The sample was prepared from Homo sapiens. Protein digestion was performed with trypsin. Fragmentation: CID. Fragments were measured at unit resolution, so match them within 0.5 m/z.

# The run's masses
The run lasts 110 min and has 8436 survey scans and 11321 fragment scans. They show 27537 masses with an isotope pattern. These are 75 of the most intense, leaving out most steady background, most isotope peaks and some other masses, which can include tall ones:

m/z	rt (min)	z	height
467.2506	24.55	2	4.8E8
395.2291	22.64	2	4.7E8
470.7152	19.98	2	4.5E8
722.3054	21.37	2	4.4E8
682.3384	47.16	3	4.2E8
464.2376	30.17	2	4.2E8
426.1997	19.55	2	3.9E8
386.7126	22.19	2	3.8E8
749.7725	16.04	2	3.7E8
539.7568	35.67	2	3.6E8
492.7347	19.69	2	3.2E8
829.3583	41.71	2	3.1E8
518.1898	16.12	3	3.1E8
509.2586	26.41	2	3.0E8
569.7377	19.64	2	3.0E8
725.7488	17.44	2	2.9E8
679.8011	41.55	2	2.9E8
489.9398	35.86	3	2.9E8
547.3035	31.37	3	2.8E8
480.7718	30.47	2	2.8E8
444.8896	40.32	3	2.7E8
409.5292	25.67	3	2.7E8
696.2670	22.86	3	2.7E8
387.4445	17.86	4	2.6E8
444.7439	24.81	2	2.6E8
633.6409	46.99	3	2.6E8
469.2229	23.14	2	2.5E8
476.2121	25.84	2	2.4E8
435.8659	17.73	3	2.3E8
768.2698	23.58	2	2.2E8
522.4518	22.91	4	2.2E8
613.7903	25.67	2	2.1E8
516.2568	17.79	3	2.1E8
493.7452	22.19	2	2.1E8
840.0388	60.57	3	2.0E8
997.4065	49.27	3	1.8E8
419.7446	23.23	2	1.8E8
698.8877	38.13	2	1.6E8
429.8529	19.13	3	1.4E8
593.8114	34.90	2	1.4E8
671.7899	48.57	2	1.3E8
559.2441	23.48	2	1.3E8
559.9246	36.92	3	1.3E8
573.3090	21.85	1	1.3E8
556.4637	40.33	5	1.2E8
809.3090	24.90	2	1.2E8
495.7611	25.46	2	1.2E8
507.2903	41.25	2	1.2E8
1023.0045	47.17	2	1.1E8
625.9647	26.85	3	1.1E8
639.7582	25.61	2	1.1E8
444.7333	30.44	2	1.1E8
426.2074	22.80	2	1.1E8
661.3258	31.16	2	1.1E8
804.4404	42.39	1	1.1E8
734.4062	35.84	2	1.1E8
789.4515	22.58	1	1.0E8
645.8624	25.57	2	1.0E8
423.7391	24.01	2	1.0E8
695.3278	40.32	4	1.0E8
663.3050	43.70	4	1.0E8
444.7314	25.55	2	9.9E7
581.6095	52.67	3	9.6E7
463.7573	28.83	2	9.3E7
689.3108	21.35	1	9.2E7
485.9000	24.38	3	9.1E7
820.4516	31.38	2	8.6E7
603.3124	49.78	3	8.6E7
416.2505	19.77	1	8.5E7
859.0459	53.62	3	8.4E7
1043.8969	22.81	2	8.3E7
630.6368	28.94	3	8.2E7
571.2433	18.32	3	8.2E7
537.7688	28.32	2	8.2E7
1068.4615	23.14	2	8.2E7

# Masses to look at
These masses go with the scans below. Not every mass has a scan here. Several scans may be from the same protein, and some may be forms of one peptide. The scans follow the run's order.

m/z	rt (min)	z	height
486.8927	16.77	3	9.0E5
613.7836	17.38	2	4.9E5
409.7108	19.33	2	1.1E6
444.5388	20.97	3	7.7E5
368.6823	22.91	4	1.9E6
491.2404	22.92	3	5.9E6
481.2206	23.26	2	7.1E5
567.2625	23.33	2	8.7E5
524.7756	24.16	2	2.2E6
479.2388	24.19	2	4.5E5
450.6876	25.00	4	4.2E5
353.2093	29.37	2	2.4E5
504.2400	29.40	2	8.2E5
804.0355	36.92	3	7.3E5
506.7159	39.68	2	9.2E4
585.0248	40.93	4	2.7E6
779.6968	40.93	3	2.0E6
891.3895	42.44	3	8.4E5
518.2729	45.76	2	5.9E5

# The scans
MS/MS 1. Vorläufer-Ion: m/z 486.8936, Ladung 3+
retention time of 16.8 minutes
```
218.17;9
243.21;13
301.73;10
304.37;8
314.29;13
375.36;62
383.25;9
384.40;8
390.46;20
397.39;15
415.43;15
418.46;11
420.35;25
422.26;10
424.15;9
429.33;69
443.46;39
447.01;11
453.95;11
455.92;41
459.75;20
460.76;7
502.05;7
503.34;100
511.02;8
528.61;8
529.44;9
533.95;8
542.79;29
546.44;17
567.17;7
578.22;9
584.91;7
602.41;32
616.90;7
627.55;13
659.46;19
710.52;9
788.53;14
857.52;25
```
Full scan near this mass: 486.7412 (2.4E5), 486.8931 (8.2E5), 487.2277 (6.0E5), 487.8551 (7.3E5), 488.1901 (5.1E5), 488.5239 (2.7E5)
Fragment matches: y2 +ER 304.37, y4 +QA 503.34, y5 +V 602.41, y5++ 301.73, y11++ 616.90, b7 710.52, b8 +M[Oxidation] 857.52, b8++ 429.33, b10++ +VQ 542.79, b11++ +A 578.22, b8-H2O++ 420.35, b10-H2O++ 533.95, y3 or y6++ 375.36
Call: ILHSGSDM[Oxidation]VQAER
Match confidence: very strong, 99%

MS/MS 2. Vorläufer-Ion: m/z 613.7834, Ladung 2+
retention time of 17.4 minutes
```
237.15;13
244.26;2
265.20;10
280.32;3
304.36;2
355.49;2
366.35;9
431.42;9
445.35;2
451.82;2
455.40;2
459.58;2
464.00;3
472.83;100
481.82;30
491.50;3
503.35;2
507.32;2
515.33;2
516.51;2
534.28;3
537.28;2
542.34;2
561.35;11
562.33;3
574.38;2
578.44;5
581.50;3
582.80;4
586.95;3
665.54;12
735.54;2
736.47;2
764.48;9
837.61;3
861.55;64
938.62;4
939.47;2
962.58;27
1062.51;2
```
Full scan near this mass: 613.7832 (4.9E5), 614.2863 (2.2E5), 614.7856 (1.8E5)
Fragment matches: y4 491.50, y5 +S 578.44, y6 +S 665.54, y7 +V 764.48, y8 +P 861.55, y8++ 431.42, y9 +T 962.58, y9++ 481.82, b2 +TY 265.20, b3 +T 366.35, b8 837.61, y5-NH3 561.35, y9-H2O++ 472.83, b4-H2O 445.35, a2 237.15
Call: TYTPVSSTNEK
Match confidence: very strong, 99%

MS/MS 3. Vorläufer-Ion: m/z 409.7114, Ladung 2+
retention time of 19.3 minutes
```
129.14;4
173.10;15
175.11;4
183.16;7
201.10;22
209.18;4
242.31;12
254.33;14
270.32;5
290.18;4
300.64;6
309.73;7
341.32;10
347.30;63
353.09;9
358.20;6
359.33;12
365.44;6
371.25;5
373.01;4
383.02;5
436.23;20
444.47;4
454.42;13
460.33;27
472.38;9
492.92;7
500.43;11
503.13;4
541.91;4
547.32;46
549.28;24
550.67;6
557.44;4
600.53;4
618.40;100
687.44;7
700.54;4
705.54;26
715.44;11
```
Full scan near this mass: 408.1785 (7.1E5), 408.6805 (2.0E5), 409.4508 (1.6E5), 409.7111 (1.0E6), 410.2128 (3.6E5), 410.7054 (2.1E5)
Fragment matches: y1 +R 175.11, y2 +D 290.18, y3 +G 347.30, y4 +L 460.33, y5 +S 547.32, y6 +A 618.40, y6++ 309.73, y7 +S 705.54, b2 +LS 201.10, b4 +AS 359.33, b5 +L 472.38, y6-H2O 600.53, y7-H2O 687.44, b2-H2O 183.16, b3-H2O 254.33, b4-H2O 341.32, b5-H2O 454.42, a2 173.10
Call: LSASLGDR
Match confidence: very strong, 99%

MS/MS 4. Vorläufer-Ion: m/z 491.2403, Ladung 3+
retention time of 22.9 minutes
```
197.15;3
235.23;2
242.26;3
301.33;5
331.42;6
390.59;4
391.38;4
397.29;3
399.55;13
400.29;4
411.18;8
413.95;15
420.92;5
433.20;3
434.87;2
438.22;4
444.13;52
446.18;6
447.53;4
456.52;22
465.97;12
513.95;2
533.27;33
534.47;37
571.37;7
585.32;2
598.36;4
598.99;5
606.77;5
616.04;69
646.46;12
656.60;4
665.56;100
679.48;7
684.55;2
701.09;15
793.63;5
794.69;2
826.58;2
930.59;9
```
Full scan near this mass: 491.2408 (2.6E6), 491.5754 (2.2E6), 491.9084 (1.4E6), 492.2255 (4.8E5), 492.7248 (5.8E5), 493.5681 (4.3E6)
Fragment matches: y4 446.18, y5 +S 533.27, y6 +I 646.46, y7 +F 793.63, y7++ 397.29, y8 +H 930.59, y8++ 465.97, y9++ +H 534.47, y10++ +Y 616.04, y10+++ 411.18, y11++ +V 665.56, y11+++ 444.13, y12++ +A 701.09, b3 +AAV 242.26, b6 +YHH 679.48, b7 +F 826.58, b7++ 413.95, b9++ +IS 513.95, b10++ +D 571.37, y7 isotope 794.69
Call: AAVYHHFISDGVR
Match confidence: very strong, 99%

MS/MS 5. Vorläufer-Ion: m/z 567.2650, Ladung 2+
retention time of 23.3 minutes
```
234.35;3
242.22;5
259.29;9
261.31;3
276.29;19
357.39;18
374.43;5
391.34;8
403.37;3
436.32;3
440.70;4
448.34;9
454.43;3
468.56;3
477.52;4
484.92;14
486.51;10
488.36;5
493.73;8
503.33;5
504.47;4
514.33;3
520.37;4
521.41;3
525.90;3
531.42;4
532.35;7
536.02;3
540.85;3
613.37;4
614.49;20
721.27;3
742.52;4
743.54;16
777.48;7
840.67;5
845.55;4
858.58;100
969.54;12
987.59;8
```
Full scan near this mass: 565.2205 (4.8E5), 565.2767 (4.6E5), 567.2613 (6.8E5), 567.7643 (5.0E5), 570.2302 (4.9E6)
Fragment matches: y3 +PLK 357.39, y4 +E 486.51, y6 +GA 614.49, y7 +E 743.54, y8 +D 858.58, b2 +FQ 276.29, b3 +D 391.34, b4 +E 520.37, b7 +GAE 777.48, b9 +PL 987.59, y9-H2O++ 484.92, b2-NH3 259.29, b3-NH3 374.43, b4-NH3 503.33, b9-H2O 969.54
Call: FQDEGAEPLK
Match confidence: very strong, 99%

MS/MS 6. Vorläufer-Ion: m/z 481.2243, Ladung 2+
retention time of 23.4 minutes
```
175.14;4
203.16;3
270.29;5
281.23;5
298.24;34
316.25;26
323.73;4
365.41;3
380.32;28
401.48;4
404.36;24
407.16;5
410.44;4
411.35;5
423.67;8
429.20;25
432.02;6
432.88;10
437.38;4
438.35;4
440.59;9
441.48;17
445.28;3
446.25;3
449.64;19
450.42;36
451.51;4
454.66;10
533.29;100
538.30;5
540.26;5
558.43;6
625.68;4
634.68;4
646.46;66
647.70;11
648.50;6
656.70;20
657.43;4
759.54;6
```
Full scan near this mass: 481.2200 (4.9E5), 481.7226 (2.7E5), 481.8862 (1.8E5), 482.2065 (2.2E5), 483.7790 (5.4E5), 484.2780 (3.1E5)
Fragment matches: y3 +NDR 404.36, y4 +E 533.29, y5 +L 646.46, y6 +L 759.54, y6++ 380.32, b2 +DS 203.16, b3 +L 316.25, b5 +LE 558.43, b3-H2O 298.24, b4-H2O 411.35
Call: DSLLENDR
Match confidence: strong, 90%

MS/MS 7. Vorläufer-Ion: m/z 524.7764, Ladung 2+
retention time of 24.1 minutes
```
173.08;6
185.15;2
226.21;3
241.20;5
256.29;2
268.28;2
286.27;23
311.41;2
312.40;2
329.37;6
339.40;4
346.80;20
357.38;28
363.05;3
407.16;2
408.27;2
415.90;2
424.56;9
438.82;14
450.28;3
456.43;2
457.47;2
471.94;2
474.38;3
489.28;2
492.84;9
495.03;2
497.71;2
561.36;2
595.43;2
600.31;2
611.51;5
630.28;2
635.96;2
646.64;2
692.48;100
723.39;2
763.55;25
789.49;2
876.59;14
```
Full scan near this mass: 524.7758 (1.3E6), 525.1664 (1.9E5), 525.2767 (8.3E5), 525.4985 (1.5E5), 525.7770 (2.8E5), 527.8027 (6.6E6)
Fragment matches: none made
Call: unidentified

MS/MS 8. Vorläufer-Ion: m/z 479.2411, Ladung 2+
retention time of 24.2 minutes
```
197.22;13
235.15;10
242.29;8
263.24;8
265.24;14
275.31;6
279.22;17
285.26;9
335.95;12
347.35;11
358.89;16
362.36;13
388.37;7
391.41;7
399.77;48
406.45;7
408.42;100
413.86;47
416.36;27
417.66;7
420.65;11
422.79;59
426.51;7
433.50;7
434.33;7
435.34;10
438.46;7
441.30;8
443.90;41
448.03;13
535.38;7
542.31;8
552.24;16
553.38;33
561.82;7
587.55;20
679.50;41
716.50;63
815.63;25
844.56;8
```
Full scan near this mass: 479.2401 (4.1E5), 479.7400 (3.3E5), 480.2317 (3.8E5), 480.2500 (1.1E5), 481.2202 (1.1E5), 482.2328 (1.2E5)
Against scan 4, this peptide measures about 514.23 Da lighter. The peaks in common include scan 4's b3, b6 and b7++. Moved by the same mass, divided by the ion's charge: that scan's y7 to 279.22 (y2 here), y8 to 416.36 (y3 here), y10++ to 358.89 (y5++ here), y11++ to 408.42 (y6++ here), y12++ to 443.90 (y7++ here).
Fragment matches: y2 +FI 279.22, y3 +H 416.36, y4 +H 553.38, y5 +Y 716.50, y5++ 358.89, y6 +V 815.63, y6++ 408.42, y7++ +A 443.90, b3 +AAV 242.29, b5 +YH 542.31, b6 +H 679.50, b7++ +F 413.86, y4-H2O 535.38
Call: AAVYHHFI
Match confidence: very strong, 99%

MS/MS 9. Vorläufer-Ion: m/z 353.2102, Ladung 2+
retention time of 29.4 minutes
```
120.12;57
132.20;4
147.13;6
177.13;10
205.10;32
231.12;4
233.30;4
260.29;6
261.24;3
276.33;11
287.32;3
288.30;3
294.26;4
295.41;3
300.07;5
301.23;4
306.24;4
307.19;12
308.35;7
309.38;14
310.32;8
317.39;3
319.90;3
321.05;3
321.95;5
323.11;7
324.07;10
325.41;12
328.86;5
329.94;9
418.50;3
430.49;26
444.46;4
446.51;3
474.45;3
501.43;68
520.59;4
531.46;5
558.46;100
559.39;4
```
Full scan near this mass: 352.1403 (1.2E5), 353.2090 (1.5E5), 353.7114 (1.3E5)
Fragment matches: y1 +K 147.13, y2 +L 260.29, y4 +GL 430.49, y5 +A 501.43, y6 +G 558.46, b2 +FG 205.10, b3 +A 276.33, a2 177.13, a6 531.46
Call: FGAGLLK
Match confidence: very strong, 98%

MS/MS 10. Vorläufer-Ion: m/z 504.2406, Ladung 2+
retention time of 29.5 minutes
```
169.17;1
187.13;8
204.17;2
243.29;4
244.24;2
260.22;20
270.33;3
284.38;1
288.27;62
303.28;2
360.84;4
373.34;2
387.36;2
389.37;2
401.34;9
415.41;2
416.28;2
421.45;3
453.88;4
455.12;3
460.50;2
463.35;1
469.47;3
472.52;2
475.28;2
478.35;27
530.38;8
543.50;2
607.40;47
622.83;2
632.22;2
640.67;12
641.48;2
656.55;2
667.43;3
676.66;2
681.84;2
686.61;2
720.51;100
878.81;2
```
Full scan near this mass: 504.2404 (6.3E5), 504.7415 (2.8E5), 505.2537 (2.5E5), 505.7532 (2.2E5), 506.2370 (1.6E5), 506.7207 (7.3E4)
Fragment matches: y3 +VM[Oxidation]R 421.45, y4 +G 478.35, y5 +E 607.40, y6 +I 720.51, y6++ 360.84, y7++ +W 453.88, b2 +TW 288.27, b3 +I 401.34, b4 +E 530.38, b2-H2O 270.33, a2 260.22, a3 373.34
Call: TWIEGVM[Oxidation]R
Match confidence: very strong, 99%

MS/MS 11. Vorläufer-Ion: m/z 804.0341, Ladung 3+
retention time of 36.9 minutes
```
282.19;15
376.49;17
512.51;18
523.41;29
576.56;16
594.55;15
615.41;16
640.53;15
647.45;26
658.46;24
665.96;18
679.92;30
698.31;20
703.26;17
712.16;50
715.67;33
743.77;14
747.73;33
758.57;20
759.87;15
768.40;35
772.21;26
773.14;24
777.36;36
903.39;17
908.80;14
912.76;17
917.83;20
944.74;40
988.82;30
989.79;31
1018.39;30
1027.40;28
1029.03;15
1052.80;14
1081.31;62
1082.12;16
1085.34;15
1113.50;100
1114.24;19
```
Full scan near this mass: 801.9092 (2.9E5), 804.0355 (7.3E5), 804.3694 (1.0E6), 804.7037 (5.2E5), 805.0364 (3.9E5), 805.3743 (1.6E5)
Fragment matches: y3 +TQK 376.49, y4 +F 523.41, y5 +A 594.55, y8 +LPL 917.83, y9 +A 988.82, y16++ 903.39, y18++ +TF 1027.40, y20++ +GD 1113.50, b12++ 712.16, b13++ +A 747.73, b17++ 944.74, b18++ +F 1018.39, y5-H2O 576.56, b12-H2O++ 703.26
Call: [Carbamidomethyl]-KGDTFSC[Carbamidomethyl]M[Oxidation]VGHEALPLAFTQK
Match confidence: very weak, 30%

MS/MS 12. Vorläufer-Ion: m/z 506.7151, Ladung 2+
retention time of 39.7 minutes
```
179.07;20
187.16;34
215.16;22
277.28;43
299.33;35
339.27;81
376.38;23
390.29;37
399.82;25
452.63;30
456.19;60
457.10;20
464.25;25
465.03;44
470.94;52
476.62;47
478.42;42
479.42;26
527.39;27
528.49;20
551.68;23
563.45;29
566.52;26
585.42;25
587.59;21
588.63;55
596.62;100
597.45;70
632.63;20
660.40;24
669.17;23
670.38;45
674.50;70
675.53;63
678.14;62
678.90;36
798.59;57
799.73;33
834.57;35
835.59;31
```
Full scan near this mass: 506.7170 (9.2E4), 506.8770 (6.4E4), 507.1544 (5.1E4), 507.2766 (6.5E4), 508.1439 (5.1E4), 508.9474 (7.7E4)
Fragment matches: y1 +C[Carbamidomethyl] 179.07, y2 +C[Carbamidomethyl] 339.27, b3 +RLW 456.19, b4 +A 527.39, b5 +F 674.50, b6 +C[Carbamidomethyl] 834.57, b3 isotope 457.10
Call: RLWAFC[Carbamidomethyl]C[Carbamidomethyl]
Match confidence: weak, 60%

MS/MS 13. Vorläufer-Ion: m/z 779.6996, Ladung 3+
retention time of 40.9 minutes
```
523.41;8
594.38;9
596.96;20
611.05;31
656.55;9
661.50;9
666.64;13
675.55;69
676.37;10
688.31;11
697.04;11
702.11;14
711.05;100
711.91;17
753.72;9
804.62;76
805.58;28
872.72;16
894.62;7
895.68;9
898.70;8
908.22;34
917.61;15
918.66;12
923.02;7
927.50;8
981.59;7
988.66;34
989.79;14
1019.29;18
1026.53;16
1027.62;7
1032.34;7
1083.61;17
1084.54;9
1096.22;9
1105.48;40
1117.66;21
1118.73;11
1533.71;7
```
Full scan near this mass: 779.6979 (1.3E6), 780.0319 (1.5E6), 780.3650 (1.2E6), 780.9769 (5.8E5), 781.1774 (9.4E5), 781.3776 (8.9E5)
Fragment matches: y4 523.41, y5 +A 594.38, y7 +PL 804.62, y8 +L 917.61, y9 +A 988.66, y10 +E 1117.66, y12++ +GH 656.55, y18++ 1019.29, y20++ +GD 1105.48, b8 927.50, b9 +V 1026.53, b10 +G 1083.61, b11++ +H 611.05, b12++ +E 675.55, b13++ +A 711.05, b14 +L 1533.71, b16++ +PL 872.72, b17++ +A 908.22, b18++ +F 981.59, b19++ +T 1032.34, y13-H2O++ 697.04, b20++ or y20-H2O++ 1096.22, y7 isotope 805.58, y9 isotope 989.79, b9 isotope 1027.62, b10 isotope 1084.54, y10 isotope 1118.73
Call: KGDTFSC[Carbamidomethyl]MVGHEALPLAFTQK
Match confidence: very strong, 99%

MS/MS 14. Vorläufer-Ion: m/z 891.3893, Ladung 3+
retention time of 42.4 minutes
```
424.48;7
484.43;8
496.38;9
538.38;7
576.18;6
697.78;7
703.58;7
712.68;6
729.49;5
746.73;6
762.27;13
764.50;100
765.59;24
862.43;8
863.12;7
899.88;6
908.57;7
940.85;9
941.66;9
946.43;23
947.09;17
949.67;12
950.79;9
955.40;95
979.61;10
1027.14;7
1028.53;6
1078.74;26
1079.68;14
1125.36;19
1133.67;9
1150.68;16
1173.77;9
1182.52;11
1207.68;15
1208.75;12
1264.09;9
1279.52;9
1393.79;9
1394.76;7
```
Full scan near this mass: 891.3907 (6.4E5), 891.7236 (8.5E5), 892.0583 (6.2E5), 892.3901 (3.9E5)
Fragment matches: y3 +NYK 424.48, y4 +N 538.38, y6 +PE 764.50, y8 +GQ 949.67, y10 +SN 1150.68, y11 +E 1279.52, b4 496.38, b8 908.57, b9 +A 979.61, b10 +V 1078.74, b11 +E 1207.68, b12 +W 1393.79, b12++ 697.78, b13++ +E 762.27, b15++ +SN 862.43, b17++ +GQ 955.40, b20++ +PEN 1125.36, b21++ +N 1182.52, y10-NH3 1133.67, y6 isotope 765.59, y8 isotope 950.79, b10 isotope 1079.68, b11 isotope 1208.75, b12 isotope 1394.76
Call: KGFYPSDIAVEWESNGQPENNYK
Match confidence: very strong, 99%

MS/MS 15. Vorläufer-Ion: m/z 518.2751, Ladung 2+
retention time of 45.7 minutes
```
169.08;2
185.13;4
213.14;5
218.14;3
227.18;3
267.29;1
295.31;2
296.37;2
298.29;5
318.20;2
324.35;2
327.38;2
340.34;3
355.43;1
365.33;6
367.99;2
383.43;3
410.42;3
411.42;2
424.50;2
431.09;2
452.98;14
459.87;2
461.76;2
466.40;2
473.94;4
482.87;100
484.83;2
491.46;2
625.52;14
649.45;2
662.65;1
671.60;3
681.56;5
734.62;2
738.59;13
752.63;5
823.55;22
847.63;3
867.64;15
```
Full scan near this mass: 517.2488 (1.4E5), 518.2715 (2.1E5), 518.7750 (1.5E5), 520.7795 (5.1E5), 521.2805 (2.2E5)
Fragment matches: y2 +AK 218.14, y3 +F 365.33, b5 671.60, b2-NH3 298.29
Call: [Carbamidomethyl]-EKPKMFAK
Match confidence: very weak, 10%
Close rivals: EKPK[Carbamidomethyl]MFAK - very weak, 10%; E[Carbamidomethyl]KPKMFAK - very weak, 10%; EKPKM[Carbamidomethyl]FAK - very weak, 5%
These differ only in where the modification sits.

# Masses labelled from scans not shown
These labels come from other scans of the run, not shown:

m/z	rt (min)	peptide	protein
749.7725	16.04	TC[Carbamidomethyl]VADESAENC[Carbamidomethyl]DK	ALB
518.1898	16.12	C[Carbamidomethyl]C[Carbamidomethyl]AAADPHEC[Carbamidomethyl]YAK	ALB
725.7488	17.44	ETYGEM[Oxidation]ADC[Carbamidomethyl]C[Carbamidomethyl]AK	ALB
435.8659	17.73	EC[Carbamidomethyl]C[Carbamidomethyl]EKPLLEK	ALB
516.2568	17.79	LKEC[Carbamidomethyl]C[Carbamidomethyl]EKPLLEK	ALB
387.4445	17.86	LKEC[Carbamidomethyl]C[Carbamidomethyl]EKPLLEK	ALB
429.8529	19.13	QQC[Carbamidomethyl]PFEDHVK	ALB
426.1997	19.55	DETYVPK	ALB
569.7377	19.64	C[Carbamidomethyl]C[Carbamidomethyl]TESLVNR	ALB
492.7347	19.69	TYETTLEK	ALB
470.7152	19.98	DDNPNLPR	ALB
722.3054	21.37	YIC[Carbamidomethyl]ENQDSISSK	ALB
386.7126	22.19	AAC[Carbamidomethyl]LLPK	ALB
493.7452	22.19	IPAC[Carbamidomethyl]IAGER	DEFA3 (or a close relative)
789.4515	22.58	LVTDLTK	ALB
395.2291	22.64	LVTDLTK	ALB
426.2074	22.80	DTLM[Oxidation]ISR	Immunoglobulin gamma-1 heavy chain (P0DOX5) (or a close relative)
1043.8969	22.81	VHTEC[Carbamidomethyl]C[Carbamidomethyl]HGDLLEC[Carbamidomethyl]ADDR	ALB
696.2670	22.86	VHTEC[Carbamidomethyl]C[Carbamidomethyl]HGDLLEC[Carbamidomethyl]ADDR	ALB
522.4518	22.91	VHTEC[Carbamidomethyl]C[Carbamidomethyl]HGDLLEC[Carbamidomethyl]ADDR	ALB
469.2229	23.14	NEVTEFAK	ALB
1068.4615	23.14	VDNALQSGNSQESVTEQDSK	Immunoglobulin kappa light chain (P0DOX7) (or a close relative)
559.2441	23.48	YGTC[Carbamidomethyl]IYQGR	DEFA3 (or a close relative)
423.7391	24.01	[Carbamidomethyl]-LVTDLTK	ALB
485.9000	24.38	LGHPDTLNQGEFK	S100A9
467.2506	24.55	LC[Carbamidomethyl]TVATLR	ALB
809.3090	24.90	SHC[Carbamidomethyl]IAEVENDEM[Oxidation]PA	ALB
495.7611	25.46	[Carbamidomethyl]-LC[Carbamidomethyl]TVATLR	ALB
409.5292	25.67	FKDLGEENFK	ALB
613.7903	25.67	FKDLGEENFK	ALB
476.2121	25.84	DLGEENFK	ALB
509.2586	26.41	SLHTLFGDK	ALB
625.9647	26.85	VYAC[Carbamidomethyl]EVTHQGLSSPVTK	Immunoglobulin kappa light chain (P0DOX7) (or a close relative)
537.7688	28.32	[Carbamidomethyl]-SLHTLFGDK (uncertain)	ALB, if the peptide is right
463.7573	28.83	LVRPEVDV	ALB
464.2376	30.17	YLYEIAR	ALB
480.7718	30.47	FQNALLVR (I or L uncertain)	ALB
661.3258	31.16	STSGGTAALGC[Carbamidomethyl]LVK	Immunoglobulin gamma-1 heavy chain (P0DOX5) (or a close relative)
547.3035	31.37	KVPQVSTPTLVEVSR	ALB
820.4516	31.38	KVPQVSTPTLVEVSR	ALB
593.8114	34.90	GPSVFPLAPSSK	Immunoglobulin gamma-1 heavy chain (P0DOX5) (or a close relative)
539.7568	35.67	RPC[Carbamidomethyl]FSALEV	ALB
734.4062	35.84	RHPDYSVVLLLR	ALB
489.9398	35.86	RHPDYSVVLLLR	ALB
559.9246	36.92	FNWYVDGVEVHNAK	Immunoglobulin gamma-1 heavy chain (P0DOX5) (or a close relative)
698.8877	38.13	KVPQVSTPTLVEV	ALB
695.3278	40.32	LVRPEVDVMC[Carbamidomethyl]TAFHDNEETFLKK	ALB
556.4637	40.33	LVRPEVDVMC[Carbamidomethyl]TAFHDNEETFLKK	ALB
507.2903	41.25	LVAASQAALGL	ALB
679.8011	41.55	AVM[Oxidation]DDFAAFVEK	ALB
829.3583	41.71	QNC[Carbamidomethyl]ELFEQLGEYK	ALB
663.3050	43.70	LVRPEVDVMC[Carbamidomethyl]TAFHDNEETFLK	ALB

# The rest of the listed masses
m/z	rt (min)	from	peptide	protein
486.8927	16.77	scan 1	ILHSGSDM[Oxidation]VQAER	C3
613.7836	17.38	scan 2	TYTPVSSTNEK	A2M
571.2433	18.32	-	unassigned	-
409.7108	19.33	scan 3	LSASLGDR	-
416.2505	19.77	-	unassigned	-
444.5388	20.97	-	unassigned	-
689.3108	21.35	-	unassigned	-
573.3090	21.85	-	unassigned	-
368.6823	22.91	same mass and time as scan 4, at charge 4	AAVYHHFISDGVR	C3
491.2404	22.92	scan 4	AAVYHHFISDGVR	C3
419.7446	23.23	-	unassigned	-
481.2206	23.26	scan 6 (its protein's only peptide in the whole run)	DSLLENDR	CLU (rests on one peptide)
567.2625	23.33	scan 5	FQDEGAEPLK	C4B (or a close relative)
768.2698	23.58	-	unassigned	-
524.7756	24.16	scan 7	unassigned	-
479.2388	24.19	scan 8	AAVYHHFI	C3
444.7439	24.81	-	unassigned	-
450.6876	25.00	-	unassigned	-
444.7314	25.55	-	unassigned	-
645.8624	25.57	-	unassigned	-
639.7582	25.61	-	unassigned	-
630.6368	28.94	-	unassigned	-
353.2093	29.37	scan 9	FGAGLLK	PLG
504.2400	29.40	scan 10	TWIEGVM[Oxidation]R	PLG
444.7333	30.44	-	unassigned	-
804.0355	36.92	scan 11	[Carbamidomethyl]-KGDTFSC[Carbamidomethyl]M[Oxidation]VGHEALPLAFTQK (only a guess)	IGHA1, if the peptide is right
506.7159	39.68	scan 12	RLWAFC[Carbamidomethyl]C[Carbamidomethyl] (uncertain)	DEFA3 (or a close relative), if the peptide is right
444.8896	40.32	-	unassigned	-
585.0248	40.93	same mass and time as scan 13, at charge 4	KGDTFSC[Carbamidomethyl]MVGHEALPLAFTQK	IGHA1
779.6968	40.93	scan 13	KGDTFSC[Carbamidomethyl]MVGHEALPLAFTQK	IGHA1
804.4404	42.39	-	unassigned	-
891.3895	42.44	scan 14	KGFYPSDIAVEWESNGQPENNYK	Immunoglobulin gamma-1 heavy chain (P0DOX5) (or a close relative)
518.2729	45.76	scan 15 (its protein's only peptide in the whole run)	[Carbamidomethyl]-EKPKMFAK (only a guess)	EIF3CL (or a close relative), if the peptide is right (rests on one peptide)
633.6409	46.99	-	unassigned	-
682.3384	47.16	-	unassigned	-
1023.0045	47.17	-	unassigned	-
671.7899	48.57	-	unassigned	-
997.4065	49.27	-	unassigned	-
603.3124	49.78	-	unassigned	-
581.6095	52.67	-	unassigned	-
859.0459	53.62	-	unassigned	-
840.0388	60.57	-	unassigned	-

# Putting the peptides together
- Scans 1, 4 and 8: 3 peptides of Complement C3 (C3, P01024). These scans cover residues 331-343 and 914-926 of its 1663 residues.
- Scans 9 and 10: 2 peptides of Plasminogen (PLG, P00747). These scans cover residues 711-717 and 801-808 of its 810 residues.